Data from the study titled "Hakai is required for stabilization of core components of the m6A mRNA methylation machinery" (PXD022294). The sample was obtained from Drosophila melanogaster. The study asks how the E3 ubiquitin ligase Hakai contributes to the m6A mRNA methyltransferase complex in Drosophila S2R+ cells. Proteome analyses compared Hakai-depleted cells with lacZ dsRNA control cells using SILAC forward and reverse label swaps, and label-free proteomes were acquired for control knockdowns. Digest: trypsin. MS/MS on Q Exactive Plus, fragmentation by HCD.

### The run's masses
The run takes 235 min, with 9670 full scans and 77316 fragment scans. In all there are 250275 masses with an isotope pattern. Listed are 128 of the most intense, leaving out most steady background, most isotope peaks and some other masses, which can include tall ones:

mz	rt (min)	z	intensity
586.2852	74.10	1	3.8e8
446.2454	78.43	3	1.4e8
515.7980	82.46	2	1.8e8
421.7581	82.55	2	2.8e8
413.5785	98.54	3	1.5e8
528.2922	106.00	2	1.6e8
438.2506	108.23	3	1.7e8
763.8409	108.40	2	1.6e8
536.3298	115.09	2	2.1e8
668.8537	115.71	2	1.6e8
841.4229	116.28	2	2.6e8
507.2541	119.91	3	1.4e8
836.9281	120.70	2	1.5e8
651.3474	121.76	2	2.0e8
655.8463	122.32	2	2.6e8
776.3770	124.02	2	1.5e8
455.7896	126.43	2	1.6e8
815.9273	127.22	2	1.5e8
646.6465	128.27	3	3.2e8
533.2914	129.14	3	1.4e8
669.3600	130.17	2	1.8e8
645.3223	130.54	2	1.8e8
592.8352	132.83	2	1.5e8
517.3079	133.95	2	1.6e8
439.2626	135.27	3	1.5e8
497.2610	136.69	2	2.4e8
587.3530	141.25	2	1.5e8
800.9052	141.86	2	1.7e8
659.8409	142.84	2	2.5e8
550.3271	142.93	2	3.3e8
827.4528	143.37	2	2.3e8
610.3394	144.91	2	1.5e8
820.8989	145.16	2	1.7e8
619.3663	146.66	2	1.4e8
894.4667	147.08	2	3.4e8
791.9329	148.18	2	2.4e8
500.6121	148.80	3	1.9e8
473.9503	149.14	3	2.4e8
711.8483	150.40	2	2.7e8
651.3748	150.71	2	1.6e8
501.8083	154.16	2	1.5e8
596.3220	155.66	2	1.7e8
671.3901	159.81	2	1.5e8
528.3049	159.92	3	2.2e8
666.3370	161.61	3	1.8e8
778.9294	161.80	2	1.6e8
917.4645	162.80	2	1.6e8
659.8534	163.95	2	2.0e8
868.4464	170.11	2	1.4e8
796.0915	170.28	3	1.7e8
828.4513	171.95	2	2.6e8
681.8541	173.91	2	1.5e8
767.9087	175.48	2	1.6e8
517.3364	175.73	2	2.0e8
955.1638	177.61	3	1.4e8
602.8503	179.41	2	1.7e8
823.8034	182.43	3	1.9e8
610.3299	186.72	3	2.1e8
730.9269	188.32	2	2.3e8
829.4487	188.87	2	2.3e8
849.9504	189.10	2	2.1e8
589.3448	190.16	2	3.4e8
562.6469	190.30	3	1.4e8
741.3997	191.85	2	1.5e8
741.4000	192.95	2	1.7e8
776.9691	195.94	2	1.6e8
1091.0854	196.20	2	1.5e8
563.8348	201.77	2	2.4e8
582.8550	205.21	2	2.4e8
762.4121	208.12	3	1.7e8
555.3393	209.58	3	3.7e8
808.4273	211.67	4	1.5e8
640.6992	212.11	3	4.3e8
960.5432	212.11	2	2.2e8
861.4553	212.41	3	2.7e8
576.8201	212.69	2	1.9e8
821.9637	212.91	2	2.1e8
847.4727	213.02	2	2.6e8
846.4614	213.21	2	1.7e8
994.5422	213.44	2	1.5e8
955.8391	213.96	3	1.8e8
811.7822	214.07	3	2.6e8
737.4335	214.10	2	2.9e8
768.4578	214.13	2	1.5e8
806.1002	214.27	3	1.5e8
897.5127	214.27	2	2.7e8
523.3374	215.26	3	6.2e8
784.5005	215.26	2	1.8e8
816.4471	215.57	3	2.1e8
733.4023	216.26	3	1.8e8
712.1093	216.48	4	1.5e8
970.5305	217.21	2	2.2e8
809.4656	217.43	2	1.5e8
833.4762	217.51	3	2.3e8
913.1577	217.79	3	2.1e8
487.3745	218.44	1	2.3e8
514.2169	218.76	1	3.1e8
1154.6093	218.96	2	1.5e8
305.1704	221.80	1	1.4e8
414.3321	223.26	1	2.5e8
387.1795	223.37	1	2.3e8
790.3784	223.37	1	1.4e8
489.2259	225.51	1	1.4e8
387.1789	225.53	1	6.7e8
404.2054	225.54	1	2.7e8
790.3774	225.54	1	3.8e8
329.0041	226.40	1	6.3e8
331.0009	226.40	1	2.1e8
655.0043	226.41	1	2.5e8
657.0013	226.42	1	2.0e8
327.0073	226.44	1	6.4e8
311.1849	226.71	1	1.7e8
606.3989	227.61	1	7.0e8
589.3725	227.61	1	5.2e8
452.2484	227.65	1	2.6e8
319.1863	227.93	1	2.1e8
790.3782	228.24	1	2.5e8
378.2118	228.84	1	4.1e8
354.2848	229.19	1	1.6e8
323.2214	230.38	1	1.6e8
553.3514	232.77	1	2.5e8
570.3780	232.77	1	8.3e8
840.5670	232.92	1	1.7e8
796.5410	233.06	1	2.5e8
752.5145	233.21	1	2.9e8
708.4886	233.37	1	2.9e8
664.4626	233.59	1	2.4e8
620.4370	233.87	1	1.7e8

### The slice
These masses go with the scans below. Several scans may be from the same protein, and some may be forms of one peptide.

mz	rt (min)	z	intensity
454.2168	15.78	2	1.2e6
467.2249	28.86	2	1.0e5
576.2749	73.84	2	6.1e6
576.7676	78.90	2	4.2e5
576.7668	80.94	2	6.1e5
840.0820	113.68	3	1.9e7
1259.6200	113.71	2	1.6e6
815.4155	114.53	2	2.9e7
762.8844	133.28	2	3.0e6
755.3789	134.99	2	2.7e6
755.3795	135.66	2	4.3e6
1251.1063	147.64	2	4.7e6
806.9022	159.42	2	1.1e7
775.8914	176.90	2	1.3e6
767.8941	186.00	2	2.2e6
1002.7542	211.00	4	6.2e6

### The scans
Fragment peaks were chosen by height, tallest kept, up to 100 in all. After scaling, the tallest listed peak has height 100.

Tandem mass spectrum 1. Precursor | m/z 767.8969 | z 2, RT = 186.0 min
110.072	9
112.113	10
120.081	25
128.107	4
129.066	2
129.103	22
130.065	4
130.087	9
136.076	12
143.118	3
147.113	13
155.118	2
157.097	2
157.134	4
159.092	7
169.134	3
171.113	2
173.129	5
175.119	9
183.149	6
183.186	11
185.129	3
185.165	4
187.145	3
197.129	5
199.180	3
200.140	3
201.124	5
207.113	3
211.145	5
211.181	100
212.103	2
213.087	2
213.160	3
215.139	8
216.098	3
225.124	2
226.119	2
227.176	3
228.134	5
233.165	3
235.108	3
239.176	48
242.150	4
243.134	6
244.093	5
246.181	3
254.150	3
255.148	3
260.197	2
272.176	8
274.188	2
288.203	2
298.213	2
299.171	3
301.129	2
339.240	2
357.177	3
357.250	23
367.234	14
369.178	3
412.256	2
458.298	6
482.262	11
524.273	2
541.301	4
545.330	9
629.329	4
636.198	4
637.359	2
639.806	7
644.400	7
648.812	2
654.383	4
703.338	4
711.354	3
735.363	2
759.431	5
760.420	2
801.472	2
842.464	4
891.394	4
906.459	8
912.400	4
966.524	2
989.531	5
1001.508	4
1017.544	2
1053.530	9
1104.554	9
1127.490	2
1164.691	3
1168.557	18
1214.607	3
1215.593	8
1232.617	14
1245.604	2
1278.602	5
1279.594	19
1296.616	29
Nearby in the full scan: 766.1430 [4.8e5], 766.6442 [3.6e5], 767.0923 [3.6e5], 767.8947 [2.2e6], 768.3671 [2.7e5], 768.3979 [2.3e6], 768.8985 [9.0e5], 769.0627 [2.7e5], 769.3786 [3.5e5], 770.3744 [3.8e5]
Peptide: [Delta:H(2)C(2)]-IVQDFM[Oxidation]DVSTPLK
Reliability: fair
Also possible: none
From: Vinculin (Vinc, O46037), if the peptide is right
Peak assignments:
112.113  a1
120.081  imm(F)
129.103  y1-H2O
130.087  y1-NH3
147.113  y1
183.149  int. PL-CO
200.140  int. VQ-CO
211.145  int. PL
211.181  a2
216.098  int. QD-CO
228.134  int. VQ
239.176  b2
244.093  int. QD
260.197  y2
339.240  a3
357.250  y3
367.234  b3
458.298  y4
482.262  b4
545.330  y5
629.329  b5
639.806  y11-H2O++
644.400  y6
648.812  y11++
759.431  y7
842.464  y8-CH4SO
891.394  b7
906.459  y8
989.531  y9-CH4SO
1053.530  y9
1104.554  y10-CH4SO
1168.557  y10
1232.617  y11-CH4SO
1278.602  y11-H2O
1279.594  y11-NH3
1296.616  y11

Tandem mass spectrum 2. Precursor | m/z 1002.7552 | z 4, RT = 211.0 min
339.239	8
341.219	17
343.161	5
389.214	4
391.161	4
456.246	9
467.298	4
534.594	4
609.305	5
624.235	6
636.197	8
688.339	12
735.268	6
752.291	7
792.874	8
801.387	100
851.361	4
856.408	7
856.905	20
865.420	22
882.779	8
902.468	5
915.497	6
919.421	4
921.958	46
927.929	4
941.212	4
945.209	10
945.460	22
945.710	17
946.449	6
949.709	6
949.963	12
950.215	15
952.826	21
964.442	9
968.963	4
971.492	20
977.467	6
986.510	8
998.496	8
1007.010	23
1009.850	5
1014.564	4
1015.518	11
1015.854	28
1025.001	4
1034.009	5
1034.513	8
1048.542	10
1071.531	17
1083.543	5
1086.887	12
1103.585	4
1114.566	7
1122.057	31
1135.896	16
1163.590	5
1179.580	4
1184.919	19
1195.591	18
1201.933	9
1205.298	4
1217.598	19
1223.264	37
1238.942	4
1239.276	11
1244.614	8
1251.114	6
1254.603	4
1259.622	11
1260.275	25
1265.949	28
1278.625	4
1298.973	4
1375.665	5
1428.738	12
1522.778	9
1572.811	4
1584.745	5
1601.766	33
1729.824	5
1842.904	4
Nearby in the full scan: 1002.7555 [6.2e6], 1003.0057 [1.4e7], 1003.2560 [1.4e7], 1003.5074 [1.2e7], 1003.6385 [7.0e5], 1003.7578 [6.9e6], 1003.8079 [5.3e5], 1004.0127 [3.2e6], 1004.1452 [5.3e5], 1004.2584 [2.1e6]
Peptide: IVQDFM[Oxidation]DVSTPLKQFTEAVLQPEGTPGREQNFNQK
Reliability: firm
Also possible: none
From: Vinculin (Vinc, O46037)
Peak assignments:
339.239  int. PLK
341.219  b3
343.161  int. VQD
389.214  y3
391.161  int. QDF
456.246  b4
467.298  int. PLKQ
534.594  y14+++
609.305  y10++
688.339  y12++
792.874  y14-NH3++
801.387  y14++
856.408  y15-H2O++
856.905  y15-NH3++
865.420  y15++
882.779  y23+++
921.958  y16++
949.709  y33++++
949.963  y33++++ isotope
950.215  y33++++ 2nd isotope
952.826  y25+++
964.442  b8
971.492  y17++
986.510  y26+++
998.496  b17++
1007.010  y18++
1015.518  y27+++
1015.854  y27+++ isotope
1025.001  b18-H2O++
1034.009  b18++
1034.513  b18++ isotope
1048.542  y28+++
1071.531  y19++
1083.543  b19++
1086.887  y29+++
1122.057  y20++
1135.896  y30+++
1184.919  y31+++
1195.591  y21++
1217.598  y10
1223.264  y32+++
1251.114  y22-NH3++
1259.622  y22++
1265.949  y33+++
1298.973  y34+++
1375.665  y12
1428.738  y25++
1522.778  y27++
1584.745  y14-NH3
1601.766  y14
1729.824  y15
1842.904  y16

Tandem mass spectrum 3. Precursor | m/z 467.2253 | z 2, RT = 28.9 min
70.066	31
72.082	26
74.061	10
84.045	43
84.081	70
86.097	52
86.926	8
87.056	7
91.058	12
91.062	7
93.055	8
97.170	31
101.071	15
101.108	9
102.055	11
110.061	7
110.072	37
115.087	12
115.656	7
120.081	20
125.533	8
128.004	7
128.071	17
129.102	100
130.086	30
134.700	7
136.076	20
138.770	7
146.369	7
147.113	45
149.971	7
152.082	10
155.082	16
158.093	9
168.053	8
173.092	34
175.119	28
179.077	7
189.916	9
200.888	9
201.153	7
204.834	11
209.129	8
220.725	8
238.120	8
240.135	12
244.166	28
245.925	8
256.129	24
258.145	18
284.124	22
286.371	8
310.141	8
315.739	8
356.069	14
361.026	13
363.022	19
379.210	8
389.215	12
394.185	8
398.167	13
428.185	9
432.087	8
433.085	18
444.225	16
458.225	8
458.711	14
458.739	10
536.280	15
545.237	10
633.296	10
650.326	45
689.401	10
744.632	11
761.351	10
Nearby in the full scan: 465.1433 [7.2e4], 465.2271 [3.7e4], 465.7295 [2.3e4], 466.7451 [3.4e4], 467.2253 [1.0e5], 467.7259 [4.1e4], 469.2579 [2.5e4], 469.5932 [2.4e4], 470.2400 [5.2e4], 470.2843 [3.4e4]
Peptide: [Delta:H(2)C(2)]-EQNFNQK
Reliability: good
Also possible: none
From: Vinculin (Vinc, O46037)
Peak assignments:
84.045  imm(E-H2O)
84.081  imm(K-NH3)
87.056  imm(N)
101.071  imm(Q)
101.108  imm(K)
102.055  imm(E)
120.081  imm(F)
128.071  a1
129.102  y1-H2O
130.086  y1-NH3
147.113  y1
256.129  a2
258.145  y2-NH3
284.124  b2
389.215  y3
398.167  b3
458.711  p-NH3++
536.280  y4
545.237  b4
633.296  y5-NH3
650.326  y5
761.351  y6-NH3

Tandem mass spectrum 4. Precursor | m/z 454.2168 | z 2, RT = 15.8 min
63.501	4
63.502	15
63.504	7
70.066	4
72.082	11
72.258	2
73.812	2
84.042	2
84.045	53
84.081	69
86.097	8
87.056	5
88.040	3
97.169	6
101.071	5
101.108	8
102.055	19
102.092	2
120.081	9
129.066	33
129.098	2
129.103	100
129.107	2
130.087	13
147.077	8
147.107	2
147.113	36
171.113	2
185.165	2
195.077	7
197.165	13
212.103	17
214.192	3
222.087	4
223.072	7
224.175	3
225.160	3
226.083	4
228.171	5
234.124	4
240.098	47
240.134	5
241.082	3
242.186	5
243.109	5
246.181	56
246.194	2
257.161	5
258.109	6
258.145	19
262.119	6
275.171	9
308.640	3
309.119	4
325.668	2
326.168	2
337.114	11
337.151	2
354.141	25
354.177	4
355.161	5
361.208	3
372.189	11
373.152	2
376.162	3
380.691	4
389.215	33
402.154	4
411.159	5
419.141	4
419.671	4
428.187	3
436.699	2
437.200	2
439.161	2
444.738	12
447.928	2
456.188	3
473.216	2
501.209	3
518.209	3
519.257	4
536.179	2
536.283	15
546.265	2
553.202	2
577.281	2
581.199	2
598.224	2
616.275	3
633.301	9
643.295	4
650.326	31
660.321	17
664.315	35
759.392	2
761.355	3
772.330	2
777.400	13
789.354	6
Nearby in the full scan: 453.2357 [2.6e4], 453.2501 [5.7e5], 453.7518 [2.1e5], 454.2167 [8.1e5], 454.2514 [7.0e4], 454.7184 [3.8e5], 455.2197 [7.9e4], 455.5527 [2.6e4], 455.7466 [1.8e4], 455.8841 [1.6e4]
Against scan 3, this peptide measures about 26.02 Da lighter. Shared peaks include that scan's y1, y3, y4 and y5. Shifted by that mass: that scan's b2 to 258.109.
Peptide: EQNFNQK
Reliability: firm
Also possible: none
From: Vinculin (Vinc, O46037)
Peak assignments:
84.045  imm(E-H2O)
84.081  imm(K-NH3)
87.056  imm(N)
101.071  imm(Q)
101.108  imm(K)
102.055  a1
120.081  imm(F)
129.103  y1-H2O
130.087  y1-NH3
147.113  y1
240.098  b2-H2O
241.082  b2-NH3
257.161  y2-H2O
258.109  b2
258.145  y2-NH3
275.171  y2
325.668  y5++
354.141  b3-H2O
372.189  y3-NH3
376.162  int. NFN
389.215  y3
501.209  b4-H2O
519.257  y4-NH3
536.283  y4
633.301  y5-NH3
650.326  y5
761.355  y6-NH3
Likely co-fragmented peptide: KISSEDVK [z=2] - b2 242.186, y2 246.181, y3 361.208, y5 577.281, b6 660.321, y6 664.315, b7 759.392, y7 777.400

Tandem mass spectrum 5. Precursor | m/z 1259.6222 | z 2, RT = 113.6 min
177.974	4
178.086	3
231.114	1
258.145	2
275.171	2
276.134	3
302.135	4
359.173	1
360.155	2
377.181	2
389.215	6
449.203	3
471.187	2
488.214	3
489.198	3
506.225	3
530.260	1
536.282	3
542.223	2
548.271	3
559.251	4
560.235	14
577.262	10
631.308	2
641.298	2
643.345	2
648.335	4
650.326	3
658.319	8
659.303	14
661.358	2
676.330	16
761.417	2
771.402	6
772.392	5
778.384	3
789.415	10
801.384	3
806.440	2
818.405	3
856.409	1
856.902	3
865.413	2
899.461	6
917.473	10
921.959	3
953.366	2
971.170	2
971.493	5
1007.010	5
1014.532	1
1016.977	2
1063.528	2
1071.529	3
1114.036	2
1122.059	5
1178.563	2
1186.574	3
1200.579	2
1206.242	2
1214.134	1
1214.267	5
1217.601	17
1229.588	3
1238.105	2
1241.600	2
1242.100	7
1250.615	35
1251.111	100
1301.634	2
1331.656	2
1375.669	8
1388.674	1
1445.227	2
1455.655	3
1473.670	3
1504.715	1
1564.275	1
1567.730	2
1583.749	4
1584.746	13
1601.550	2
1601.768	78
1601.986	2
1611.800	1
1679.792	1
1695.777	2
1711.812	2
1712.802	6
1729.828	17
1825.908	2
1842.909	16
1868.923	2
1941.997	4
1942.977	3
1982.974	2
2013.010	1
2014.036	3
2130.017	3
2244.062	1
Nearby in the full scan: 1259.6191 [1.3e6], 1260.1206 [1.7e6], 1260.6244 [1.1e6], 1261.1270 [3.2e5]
Relative to scan 4, this peptide measures about 1610.81 Da heavier. Shared peaks include scan 4's y2, y3, y4 and y5. Moved by the same mass: scan 4's b2 to 1868.923 (b17 here).
Peptide: QFTEAVLQPEGTPGREQNFNQK
Reliability: firm
Also possible: none
From: Vinculin (Vinc, O46037)
Peak assignments:
258.145  y2-NH3
275.171  y2
276.134  b2
302.135  int. TEA
359.173  b3-H2O
360.155  b3-NH3
377.181  b3
389.215  y3
449.203  int. FTEA
488.214  b4-H2O
489.198  b4-NH3
506.225  b4
536.282  y4
559.251  b5-H2O
560.235  b5-NH3
577.262  b5
648.335  a6
650.326  y5
658.319  b6-H2O
659.303  b6-NH3
676.330  b6
761.417  a7
771.402  b7-H2O
772.392  b7-NH3
778.384  y6
789.415  b7
801.384  y14++
856.409  y15-H2O++
856.902  y15-NH3++
865.413  y15++
899.461  b8-H2O
917.473  b8
921.959  y16++
971.493  y17++
1007.010  y18++
1014.532  b9
1063.528  y8
1071.529  y19++
1114.036  b20-NH3++
1122.059  y20++
1186.574  b21++
1200.579  b11
1217.601  y10
1250.615  p-H2O++
1251.111  p-NH3++
1301.634  b12
1375.669  y12
1504.715  y13
1583.749  y14-H2O
1584.746  y14-NH3
1601.768  y14
1611.800  b15
1711.812  y15-H2O
1712.802  y15-NH3
1729.828  y15
1842.909  y16
1868.923  b17
1941.997  y17
1982.974  b18
2013.010  y18
2130.017  b19
2244.062  b20

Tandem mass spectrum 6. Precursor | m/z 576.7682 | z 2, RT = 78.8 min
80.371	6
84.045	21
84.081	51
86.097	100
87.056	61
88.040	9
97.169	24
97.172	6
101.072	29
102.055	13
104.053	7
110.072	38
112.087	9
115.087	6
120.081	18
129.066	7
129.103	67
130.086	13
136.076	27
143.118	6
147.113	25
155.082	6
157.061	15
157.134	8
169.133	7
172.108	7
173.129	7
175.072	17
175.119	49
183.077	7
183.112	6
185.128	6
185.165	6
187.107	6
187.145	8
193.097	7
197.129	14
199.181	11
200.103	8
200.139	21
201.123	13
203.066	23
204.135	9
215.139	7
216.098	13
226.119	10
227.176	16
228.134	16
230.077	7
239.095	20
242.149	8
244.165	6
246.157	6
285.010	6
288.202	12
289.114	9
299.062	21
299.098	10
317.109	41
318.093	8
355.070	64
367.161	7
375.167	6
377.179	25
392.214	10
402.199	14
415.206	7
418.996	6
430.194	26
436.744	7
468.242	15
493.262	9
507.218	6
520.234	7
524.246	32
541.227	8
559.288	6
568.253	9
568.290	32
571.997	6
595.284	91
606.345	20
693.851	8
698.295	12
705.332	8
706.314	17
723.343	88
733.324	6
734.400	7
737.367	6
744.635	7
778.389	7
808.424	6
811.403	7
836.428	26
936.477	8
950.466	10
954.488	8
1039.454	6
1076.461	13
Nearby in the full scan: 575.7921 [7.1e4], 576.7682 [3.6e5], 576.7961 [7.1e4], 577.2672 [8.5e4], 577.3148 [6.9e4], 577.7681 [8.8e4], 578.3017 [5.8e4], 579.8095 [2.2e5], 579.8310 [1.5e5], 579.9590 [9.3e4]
Peptide: SN[Deamidated]NLQAFSDR
Reliability: firm
Also possible: none
From: Vinculin (Vinc, O46037)
Peak assignments:
84.045  imm(Q-NH3)
86.097  imm(L/I)
87.056  imm(N)
88.040  imm(D)
101.072  imm(Q)
112.087  imm(R-NH3)
120.081  imm(F)
175.072  a2
175.119  y1
203.066  b2
289.114  a3
299.098  b3-H2O
317.109  b3
377.179  y3
402.199  a4
430.194  b4
507.218  y4-NH3
524.246  y4
541.227  b5-NH3
568.253  p-NH3++
595.284  y5
705.332  y6-H2O
706.314  y6-NH3
723.343  y6
836.428  y7
950.466  y8

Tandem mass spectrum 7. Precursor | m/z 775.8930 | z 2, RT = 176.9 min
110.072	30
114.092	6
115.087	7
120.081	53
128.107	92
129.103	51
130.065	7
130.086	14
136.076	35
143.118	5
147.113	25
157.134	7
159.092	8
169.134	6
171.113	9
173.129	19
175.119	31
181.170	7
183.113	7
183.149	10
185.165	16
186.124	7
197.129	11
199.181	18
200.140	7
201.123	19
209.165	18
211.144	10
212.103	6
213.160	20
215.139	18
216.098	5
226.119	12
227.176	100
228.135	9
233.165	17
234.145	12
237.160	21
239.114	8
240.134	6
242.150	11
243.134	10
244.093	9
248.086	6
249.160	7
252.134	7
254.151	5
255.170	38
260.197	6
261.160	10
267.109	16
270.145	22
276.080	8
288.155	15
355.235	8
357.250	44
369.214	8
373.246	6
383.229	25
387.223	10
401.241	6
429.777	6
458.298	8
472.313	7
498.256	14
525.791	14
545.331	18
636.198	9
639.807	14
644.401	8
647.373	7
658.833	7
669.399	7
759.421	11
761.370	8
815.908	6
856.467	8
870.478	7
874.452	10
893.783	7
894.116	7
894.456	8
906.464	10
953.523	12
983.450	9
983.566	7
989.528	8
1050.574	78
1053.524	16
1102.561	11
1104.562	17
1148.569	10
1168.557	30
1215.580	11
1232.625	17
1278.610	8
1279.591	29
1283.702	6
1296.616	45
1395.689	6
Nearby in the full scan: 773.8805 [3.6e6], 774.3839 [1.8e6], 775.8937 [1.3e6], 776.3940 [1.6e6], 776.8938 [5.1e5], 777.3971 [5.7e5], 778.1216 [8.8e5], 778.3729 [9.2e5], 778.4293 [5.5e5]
Peptide: [Acetyl]-IVQDFM[Oxidation]DVSTPLK
Reliability: fair
Also possible: none
From: Vinculin (Vinc, O46037), if the peptide is right
Peak assignments:
120.081  imm(F)
128.107  a1
129.103  y1-H2O
130.086  y1-NH3
147.113  y1
183.149  int. PL-CO
200.140  int. VQ-CO
211.144  int. PL
216.098  int. QD-CO
227.176  a2
228.135  int. VQ
237.160  b2-H2O
244.093  int. QD
255.170  b2
260.197  y2
270.145  int. VST-H2O
288.155  int. VST
355.235  a3
357.250  y3
383.229  b3
458.298  y4
498.256  b4
545.331  y5
639.807  y11-H2O++
644.401  y6
759.421  y7
906.464  y8
989.528  y9-CH4SO
1053.524  y9
1104.562  y10-CH4SO
1168.557  y10
1232.625  y11-CH4SO
1278.610  y11-H2O
1279.591  y11-NH3
1296.616  y11
1395.689  y12

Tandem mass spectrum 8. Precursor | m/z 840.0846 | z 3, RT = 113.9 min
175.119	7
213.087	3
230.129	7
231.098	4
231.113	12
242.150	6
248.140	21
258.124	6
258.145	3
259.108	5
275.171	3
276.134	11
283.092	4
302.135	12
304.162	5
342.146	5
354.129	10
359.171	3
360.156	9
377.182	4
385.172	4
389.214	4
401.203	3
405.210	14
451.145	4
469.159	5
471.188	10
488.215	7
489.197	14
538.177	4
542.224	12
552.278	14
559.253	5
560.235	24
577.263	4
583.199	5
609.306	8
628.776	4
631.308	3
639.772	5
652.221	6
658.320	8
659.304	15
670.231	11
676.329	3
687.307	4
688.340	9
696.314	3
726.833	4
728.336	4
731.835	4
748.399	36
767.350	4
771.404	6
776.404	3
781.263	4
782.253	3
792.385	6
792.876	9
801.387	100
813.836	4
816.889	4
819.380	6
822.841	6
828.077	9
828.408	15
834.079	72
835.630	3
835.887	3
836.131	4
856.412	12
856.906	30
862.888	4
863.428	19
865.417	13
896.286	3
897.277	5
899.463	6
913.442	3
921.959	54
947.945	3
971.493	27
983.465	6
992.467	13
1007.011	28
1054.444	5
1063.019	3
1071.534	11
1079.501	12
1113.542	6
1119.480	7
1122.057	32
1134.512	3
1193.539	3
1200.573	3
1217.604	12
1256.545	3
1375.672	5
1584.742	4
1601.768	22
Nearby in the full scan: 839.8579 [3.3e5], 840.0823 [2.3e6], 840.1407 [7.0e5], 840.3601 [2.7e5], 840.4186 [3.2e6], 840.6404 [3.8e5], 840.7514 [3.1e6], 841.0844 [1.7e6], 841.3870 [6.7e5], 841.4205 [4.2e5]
Same neutral mass as scan 5, in a different charge state and at about the same time. Recurring here: that scan's y14, y14++, y15++, y16++, y17++, y18++, y19++ and y20++.
Peptide: QFTEAVLQPEGTPGREQNFNQK
Reliability: firm
Also possible: none
From: Vinculin (Vinc, O46037)
Peak assignments:
213.087  int. TE-H2O
231.098  int. TE
242.150  int. LQ
248.140  a2
258.124  b2-H2O
258.145  y2-NH3
259.108  b2-NH3
275.171  y2
276.134  b2
302.135  int. TEA
359.171  b3-H2O
360.156  b3-NH3
377.182  b3
385.172  int. PEGT
389.214  y3
401.203  int. TEAV
488.215  b4-H2O
489.197  b4-NH3
559.253  b5-H2O
560.235  b5-NH3
577.263  b5
609.306  y10++
658.320  b6-H2O
659.304  b6-NH3
676.329  b6
688.340  y12++
771.404  b7-H2O
792.385  y14-H2O++
792.876  y14-NH3++
801.387  y14++
834.079  p-H2O+++
856.412  y15-H2O++
856.906  y15-NH3++
865.417  y15++
899.463  b8-H2O
913.442  y16-NH3++
921.959  y16++
971.493  y17++
983.465  b18-NH3++
1007.011  y18++
1063.019  y19-NH3++
1071.534  y19++
1113.542  b20-H2O++
1122.057  y20++
1217.604  y10
1375.672  y12
1584.742  y14-NH3
1601.768  y14

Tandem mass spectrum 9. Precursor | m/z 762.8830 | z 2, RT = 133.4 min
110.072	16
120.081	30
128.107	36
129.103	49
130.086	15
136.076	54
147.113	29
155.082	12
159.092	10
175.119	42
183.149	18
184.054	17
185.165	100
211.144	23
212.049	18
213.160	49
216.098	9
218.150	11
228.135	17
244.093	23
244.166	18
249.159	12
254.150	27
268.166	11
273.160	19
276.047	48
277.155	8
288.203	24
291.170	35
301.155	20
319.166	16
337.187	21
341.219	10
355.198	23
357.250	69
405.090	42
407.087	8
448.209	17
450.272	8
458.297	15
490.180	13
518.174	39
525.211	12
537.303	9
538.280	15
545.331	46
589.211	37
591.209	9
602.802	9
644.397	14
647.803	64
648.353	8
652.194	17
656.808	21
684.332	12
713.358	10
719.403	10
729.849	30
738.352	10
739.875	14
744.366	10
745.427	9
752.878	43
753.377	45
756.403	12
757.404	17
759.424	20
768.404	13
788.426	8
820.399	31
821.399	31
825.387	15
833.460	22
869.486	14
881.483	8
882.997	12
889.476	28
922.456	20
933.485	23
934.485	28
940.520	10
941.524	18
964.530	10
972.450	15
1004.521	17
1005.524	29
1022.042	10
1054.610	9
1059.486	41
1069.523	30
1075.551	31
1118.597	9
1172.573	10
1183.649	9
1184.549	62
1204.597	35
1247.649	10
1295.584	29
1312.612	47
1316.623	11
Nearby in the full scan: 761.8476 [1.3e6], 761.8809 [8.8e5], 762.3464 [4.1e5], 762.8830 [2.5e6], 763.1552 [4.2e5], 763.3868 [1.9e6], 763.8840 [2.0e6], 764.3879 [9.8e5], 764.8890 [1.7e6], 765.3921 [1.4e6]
Peptide: IVQDFM[Dioxidation]DVSTPLK
Reliability: good
Also possible: none
From: Vinculin (Vinc, O46037)
Peak assignments:
120.081  imm(F)
129.103  y1-H2O
130.086  y1-NH3
147.113  y1
185.165  a2
213.160  b2
341.219  b3
357.250  y3
458.297  y4
545.331  y5
644.397  y6
647.803  y11-H2O++
656.808  y11++
759.424  y7
922.456  y8
1069.523  y9
1184.549  y10
1295.584  y11-NH3
1312.612  y11

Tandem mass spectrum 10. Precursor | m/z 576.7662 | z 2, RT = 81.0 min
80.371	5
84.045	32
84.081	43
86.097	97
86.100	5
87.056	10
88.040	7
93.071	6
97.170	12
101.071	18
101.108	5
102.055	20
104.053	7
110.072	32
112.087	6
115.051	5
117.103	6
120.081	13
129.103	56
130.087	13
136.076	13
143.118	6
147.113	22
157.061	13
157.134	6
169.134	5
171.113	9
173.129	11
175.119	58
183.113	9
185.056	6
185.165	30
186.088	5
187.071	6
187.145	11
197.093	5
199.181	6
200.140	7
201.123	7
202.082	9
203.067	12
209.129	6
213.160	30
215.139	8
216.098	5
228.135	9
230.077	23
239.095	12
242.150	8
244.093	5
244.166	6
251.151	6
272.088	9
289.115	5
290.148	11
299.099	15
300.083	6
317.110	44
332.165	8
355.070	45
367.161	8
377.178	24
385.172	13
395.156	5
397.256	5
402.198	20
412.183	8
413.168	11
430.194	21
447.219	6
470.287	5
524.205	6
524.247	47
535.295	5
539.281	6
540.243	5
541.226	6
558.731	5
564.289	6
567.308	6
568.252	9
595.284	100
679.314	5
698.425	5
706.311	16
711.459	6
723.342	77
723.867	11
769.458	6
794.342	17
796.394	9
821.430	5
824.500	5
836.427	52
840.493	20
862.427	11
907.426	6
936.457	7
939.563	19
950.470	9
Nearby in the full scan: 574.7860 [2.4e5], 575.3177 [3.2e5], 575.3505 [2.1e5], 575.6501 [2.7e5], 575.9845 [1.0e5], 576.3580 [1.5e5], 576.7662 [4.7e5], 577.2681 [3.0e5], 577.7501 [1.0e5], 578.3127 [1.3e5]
The same precursor as scan 6, but 2 min later. Shared peaks include that scan's b4, y1, y3, y4, y5, y6, y7 and y8.
Peptide: SN[Deamidated]NLQAFSDR
Reliability: firm
Also possible: none
From: Vinculin (Vinc, O46037)
Peak assignments:
84.045  imm(Q-NH3)
86.097  imm(L/I)
87.056  imm(N)
88.040  imm(D)
101.071  imm(Q)
112.087  imm(R-NH3)
120.081  imm(F)
175.119  y1
185.056  b2-H2O
200.140  int. NL-CO
202.082  int. N[Deamidated]N-CO
203.067  b2
228.135  int. NL
230.077  int. N[Deamidated]N
242.150  int. LQ
289.115  a3
290.148  y2
299.099  b3-H2O
300.083  b3-NH3
317.110  b3
377.178  y3
402.198  a4
412.183  b4-H2O
413.168  b4-NH3
430.194  b4
524.247  y4
540.243  b5-H2O
541.226  b5-NH3
568.252  p-NH3++
595.284  y5
706.311  y6-NH3
723.342  y6
836.427  y7
950.470  y8

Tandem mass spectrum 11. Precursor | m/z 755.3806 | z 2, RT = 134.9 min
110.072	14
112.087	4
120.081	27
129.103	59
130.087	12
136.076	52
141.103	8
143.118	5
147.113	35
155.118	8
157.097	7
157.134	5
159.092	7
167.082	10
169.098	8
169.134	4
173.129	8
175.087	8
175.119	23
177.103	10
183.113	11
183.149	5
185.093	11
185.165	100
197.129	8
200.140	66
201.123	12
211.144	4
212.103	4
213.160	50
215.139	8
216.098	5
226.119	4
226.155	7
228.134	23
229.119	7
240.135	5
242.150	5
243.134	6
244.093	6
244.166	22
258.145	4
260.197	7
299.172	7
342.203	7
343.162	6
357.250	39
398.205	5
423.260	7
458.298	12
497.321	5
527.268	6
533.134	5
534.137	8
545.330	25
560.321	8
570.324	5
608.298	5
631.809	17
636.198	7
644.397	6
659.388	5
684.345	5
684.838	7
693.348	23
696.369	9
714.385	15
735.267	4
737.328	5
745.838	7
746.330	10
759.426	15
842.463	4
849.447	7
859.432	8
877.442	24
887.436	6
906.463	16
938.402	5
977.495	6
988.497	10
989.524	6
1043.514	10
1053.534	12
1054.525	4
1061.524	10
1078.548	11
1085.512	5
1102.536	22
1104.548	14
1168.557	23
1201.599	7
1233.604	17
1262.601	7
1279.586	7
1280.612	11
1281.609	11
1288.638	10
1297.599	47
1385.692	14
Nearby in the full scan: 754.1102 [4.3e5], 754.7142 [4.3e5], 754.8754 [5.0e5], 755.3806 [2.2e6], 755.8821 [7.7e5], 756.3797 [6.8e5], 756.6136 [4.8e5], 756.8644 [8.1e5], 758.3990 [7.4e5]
Compared with scan 9, the neutral mass is about 15.00 Da lighter. Shared peaks include that scan's b2, y1, y3, y4, y5, y6 and y7. Moved by the same mass: scan 9's y11 to 1297.599.
Peptide: IVQ[Deamidated]DFM[Oxidation]DVSTPLK
Reliability: firm
Also possible: none
From: Vinculin (Vinc, O46037)
Peak assignments:
120.081  imm(F)
129.103  y1-H2O
130.087  y1-NH3
147.113  y1
185.165  a2
213.160  b2
260.197  y2
342.203  b3
357.250  y3
458.298  y4
527.268  y9++
545.330  y5
644.397  y6
759.426  y7
842.463  y8-CH4SO
906.463  y8
1053.534  y9
1168.557  y10
1233.604  y11-CH4SO
1279.586  y11-H2O
1297.599  y11

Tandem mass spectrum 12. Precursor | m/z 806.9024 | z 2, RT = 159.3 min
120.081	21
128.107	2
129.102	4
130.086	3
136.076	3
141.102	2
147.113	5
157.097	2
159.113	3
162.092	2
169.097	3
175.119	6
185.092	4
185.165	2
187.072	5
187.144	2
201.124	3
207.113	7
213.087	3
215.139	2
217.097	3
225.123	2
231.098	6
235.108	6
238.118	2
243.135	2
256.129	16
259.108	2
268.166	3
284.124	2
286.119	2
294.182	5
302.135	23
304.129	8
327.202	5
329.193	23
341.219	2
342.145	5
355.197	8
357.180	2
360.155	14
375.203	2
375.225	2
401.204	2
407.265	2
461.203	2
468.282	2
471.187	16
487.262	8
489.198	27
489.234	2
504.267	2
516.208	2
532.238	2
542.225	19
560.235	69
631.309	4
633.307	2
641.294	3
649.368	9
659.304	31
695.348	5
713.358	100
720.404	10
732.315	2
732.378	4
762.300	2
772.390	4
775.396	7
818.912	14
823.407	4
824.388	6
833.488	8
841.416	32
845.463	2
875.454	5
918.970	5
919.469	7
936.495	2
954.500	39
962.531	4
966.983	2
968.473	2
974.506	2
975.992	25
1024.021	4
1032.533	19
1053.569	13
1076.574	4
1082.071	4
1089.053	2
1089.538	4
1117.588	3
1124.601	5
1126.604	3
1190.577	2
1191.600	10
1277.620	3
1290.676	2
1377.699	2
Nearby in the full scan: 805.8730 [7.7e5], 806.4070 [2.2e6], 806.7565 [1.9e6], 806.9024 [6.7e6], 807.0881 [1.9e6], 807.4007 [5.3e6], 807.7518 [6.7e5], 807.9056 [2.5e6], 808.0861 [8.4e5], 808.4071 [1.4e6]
Peptide: [Gln->pyro-Glu]-QFTEAVLQPEGTPGR
Reliability: firm
Also possible: none
From: Vinculin (Vinc, O46037)
Peak assignments:
120.081  imm(F)
175.119  y1
187.072  int. EG
213.087  int. TE-H2O
231.098  int. TE
259.108  b2
284.124  int. PEG
302.135  int. TEA
329.193  y3
341.219  int. VLQ
342.145  b3-H2O
357.180  y7++
360.155  b3
401.204  int. TEAV
461.203  a4
471.187  b4-H2O
487.262  y5
489.198  b4
532.238  a5
542.225  b5-H2O
560.235  b5
631.309  a6
641.294  b6-H2O
659.304  b6
695.348  y7-H2O
713.358  y7
772.390  b7
823.407  y8-H2O
824.388  y8-NH3
841.416  y8
936.495  y9-H2O
954.500  y9
1053.569  y10
1124.601  y11
Likely co-fragmented peptide: SPAVLNSLSPSGYLANRPANFSR [z=3] - b2 185.092, b3 256.129, b4 355.197, b5 468.282, y9 1032.533

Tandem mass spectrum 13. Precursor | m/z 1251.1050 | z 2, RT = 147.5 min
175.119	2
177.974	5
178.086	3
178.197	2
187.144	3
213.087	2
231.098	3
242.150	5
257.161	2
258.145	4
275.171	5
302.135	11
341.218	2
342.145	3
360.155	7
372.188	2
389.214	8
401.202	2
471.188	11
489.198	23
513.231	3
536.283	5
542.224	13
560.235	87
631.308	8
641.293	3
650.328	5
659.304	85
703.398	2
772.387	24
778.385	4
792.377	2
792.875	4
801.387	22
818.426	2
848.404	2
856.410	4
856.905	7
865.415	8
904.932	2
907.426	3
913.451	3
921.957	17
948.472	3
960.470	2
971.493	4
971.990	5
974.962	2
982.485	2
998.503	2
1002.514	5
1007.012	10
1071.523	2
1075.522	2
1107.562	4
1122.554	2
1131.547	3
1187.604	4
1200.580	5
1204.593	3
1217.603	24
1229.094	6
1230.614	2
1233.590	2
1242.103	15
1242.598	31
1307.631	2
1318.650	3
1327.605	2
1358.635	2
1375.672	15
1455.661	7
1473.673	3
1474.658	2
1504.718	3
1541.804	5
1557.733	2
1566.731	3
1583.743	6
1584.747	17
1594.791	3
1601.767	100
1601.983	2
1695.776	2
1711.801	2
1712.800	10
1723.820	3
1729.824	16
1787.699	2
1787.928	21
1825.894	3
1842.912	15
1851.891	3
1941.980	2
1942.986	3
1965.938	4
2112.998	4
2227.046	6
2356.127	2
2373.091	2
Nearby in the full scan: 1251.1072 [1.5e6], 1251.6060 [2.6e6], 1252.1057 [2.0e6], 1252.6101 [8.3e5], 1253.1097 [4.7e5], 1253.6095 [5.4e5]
Against scan 5, the neutral mass is about 17.03 Da lighter. Shared peaks include that scan's y15, y15++, y16, y16++, y17, y17++, y18++ and y19++. Shifted by that mass: that scan's b3 to 360.155, b4 to 489.198, b5 to 560.235, b6 to 659.304, b7 to 772.387.
Peptide: [Gln->pyro-Glu]-QFTEAVLQPEGTPGREQNFNQK
Reliability: firm
Also possible: none
From: Vinculin (Vinc, O46037)
Peak assignments:
213.087  int. TE-H2O
231.098  int. TE
242.150  int. LQ
257.161  y2-H2O
258.145  y2-NH3
275.171  y2
302.135  int. TEA
341.218  int. VLQ
342.145  b3-H2O
360.155  b3
372.188  y3-NH3
389.214  y3
401.202  int. TEAV
471.188  b4-H2O
489.198  b4
536.283  y4
542.224  b5-H2O
560.235  b5
631.308  a6
641.293  b6-H2O
650.328  y5
659.304  b6
772.387  b7
778.385  y6
792.377  y14-H2O++
792.875  y14-NH3++
801.387  y14++
856.410  y15-H2O++
856.905  y15-NH3++
865.415  y15++
907.426  y7
913.451  y16-NH3++
921.957  y16++
971.493  y17++
971.990  y17++ isotope
974.962  b18-NH3++
998.503  y18-NH3++
1007.012  y18++
1071.523  y19++
1200.580  y10-NH3
1217.603  y10
1242.103  p-H2O++
1242.598  p-NH3++
1318.650  y11
1358.635  y12-NH3
1375.672  y12
1504.718  y13
1583.743  y14-H2O
1584.747  y14-NH3
1594.791  b15
1601.767  y14
1711.801  y15-H2O
1712.800  y15-NH3
1723.820  b16
1729.824  y15
1825.894  y16-NH3
1842.912  y16
1851.891  b17
1941.980  y17
1942.986  y17 isotope
1965.938  b18
2112.998  b19
2227.046  b20

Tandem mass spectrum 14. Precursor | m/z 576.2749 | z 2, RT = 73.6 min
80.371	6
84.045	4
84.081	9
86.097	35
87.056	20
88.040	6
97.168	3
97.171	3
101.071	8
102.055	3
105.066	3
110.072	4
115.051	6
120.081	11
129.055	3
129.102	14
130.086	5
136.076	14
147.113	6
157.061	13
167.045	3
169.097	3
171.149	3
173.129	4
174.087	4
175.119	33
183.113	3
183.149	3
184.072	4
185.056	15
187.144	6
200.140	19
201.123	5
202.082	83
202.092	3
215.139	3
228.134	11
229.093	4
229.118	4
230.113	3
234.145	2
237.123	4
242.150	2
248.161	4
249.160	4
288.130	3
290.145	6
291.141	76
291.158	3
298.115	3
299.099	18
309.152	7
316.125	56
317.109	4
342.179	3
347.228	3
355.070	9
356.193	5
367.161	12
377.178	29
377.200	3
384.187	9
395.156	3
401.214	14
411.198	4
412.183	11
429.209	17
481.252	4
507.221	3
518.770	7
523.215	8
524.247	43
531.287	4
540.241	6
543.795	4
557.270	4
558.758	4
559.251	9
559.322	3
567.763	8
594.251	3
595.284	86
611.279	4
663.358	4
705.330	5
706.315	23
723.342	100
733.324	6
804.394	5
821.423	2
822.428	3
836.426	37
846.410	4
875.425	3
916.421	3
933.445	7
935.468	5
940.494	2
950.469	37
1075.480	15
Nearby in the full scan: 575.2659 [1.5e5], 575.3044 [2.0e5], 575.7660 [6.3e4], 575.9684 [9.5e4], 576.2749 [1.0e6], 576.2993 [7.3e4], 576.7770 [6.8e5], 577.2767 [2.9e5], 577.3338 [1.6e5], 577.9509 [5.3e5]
Against scan 10, the neutral mass is about 0.98 Da lighter. Shared peaks include scan 10's y1, y2, y3, y4, y5, y6, y7 and y8. Shifted by that mass: that scan's b2 to 202.082, b3 to 316.125, b4 to 429.209.
Peptide: SNNLQAFSDR
Reliability: firm
Also possible: none
From: Vinculin (Vinc, O46037)
Peak assignments:
84.045  imm(Q-NH3)
86.097  imm(L/I)
87.056  imm(N)
88.040  imm(D)
101.071  imm(Q)
120.081  imm(F)
174.087  a2
175.119  y1
184.072  b2-H2O
185.056  b2-NH3
200.140  int. NL-CO
202.082  b2
228.134  int. NL
229.093  int. NN
242.150  int. LQ
288.130  a3
290.145  y2
298.115  b3-H2O
299.099  b3-NH3
316.125  b3
342.179  int. NNL
356.193  int. NLQ
377.178  y3
401.214  a4
411.198  b4-H2O
412.183  b4-NH3
429.209  b4
507.221  y4-NH3
524.247  y4
540.241  b5-NH3
557.270  b5
567.763  p-NH3++
595.284  y5
611.279  b6-NH3
705.330  y6-H2O
706.315  y6-NH3
723.342  y6
836.426  y7
933.445  y8-NH3
950.469  y8

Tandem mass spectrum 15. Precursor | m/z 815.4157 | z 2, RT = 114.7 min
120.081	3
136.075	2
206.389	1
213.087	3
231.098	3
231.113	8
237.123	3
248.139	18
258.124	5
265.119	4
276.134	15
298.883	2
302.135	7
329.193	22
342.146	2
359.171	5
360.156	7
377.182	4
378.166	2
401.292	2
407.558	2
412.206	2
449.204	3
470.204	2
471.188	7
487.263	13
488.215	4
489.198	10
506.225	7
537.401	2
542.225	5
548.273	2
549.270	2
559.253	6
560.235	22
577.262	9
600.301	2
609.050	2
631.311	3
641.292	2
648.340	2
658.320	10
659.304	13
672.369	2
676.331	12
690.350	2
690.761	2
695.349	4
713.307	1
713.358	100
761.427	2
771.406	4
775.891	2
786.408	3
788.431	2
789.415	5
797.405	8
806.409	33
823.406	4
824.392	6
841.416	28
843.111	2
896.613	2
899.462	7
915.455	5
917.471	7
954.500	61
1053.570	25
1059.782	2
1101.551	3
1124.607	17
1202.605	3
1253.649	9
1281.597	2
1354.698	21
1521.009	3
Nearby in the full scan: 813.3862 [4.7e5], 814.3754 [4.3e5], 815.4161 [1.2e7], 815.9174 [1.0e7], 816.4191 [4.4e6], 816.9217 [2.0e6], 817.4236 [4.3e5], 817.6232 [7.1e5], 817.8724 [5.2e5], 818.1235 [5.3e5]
Compared with scan 12, this peptide measures about 17.03 Da heavier. Shared peaks include scan 12's y3, y5, y7, y8, y9, y10 and y11. Moved by the same mass: that scan's b2 to 276.134, b3 to 377.182, b4 to 506.225, b5 to 577.262, b6 to 676.331.
Peptide: QFTEAVLQPEGTPGR
Reliability: firm
Also possible: none
From: Vinculin (Vinc, O46037)
Peak assignments:
120.081  imm(F)
213.087  int. TE-H2O
231.098  int. TE
248.139  a2
258.124  b2-H2O
276.134  b2
302.135  int. TEA
329.193  y3
359.171  b3-H2O
360.156  b3-NH3
377.182  b3
378.166  int. FTE
412.206  y8-H2O++
449.204  int. FTEA
487.263  y5
488.215  b4-H2O
489.198  b4-NH3
506.225  b4
549.270  a5
559.253  b5-H2O
560.235  b5-NH3
577.262  b5
648.340  a6
658.320  b6-H2O
659.304  b6-NH3
676.331  b6
695.349  y7-H2O
713.358  y7
771.406  b7-H2O
789.415  b7
806.409  p-H2O++
823.406  y8-H2O
824.392  y8-NH3
841.416  y8
899.462  b8-H2O
917.471  b8
954.500  y9
1053.570  y10
1124.607  y11
1253.649  y12
1354.698  y13

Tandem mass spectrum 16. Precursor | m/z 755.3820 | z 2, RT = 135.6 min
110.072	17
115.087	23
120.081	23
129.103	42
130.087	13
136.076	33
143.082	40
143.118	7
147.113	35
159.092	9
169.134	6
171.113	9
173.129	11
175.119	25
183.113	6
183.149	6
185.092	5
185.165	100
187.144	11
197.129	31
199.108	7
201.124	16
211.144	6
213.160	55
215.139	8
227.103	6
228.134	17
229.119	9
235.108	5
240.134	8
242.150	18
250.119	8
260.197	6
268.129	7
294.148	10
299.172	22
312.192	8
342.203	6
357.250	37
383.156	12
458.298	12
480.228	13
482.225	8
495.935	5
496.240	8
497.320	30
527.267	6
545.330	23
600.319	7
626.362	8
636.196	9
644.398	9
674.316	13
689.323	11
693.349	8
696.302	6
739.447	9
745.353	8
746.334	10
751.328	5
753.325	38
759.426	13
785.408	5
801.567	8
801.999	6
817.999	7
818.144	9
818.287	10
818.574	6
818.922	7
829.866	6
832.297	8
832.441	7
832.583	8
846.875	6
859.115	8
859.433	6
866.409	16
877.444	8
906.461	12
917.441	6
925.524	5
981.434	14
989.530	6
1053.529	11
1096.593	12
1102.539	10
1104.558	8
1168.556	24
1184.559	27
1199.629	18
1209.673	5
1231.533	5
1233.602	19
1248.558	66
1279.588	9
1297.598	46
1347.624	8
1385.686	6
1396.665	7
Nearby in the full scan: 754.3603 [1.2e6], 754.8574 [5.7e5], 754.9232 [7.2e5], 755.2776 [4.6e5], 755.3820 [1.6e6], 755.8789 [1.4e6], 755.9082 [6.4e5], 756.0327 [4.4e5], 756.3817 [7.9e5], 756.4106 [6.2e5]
Same precursor as scan 11. Recurring here: that scan's y5, y6, y7, y8, y9, y9++, y10 and y11.
Peptide: IVQ[Deamidated]DFM[Oxidation]DVSTPLK
Reliability: firm
Also possible: none
From: Vinculin (Vinc, O46037)
Peak assignments:
120.081  imm(F)
129.103  y1-H2O
130.087  y1-NH3
147.113  y1
185.165  a2
213.160  b2
260.197  y2
312.192  int. TPL
342.203  b3
357.250  y3
458.298  y4
527.267  y9++
545.330  y5
644.398  y6
751.328  b6
759.426  y7
906.461  y8
989.530  y9-CH4SO
1053.529  y9
1104.558  y10-CH4SO
1168.556  y10
1233.602  y11-CH4SO
1279.588  y11-H2O
1297.598  y11
1396.665  y12

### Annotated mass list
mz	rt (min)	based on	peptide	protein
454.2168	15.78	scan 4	EQNFNQK	Vinc
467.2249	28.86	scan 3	[Delta:H(2)C(2)]-EQNFNQK	Vinc
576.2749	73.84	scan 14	SNNLQAFSDR	Vinc
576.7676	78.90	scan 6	SN[Deamidated]NLQAFSDR	Vinc
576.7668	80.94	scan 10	SN[Deamidated]NLQAFSDR	Vinc
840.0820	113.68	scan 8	QFTEAVLQPEGTPGREQNFNQK	Vinc
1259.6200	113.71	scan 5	QFTEAVLQPEGTPGREQNFNQK	Vinc
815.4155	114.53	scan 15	QFTEAVLQPEGTPGR	Vinc
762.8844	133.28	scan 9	IVQDFM[Dioxidation]DVSTPLK	Vinc
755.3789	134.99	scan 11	IVQ[Deamidated]DFM[Oxidation]DVSTPLK	Vinc
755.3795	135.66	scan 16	IVQ[Deamidated]DFM[Oxidation]DVSTPLK	Vinc
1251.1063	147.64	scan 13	[Gln->pyro-Glu]-QFTEAVLQPEGTPGREQNFNQK	Vinc
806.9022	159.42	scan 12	[Gln->pyro-Glu]-QFTEAVLQPEGTPGR	Vinc
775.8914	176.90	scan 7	[Acetyl]-IVQDFM[Oxidation]DVSTPLK (uncertain)	Vinc, if the peptide is right
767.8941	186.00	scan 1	[Delta:H(2)C(2)]-IVQDFM[Oxidation]DVSTPLK (uncertain)	Vinc, if the peptide is right
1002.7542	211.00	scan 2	IVQDFM[Oxidation]DVSTPLKQFTEAVLQPEGTPGREQNFNQK	Vinc

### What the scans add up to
- Scans 2, 3, 4, 5, 6, 8, 9, 10, 11, 12, 13, 14, 15 and 16: 6 peptides of Vinculin (Vinc, O46037). These scans cover residues 480-524 of its 961 residues. Scans 1 and 7 may belong here too.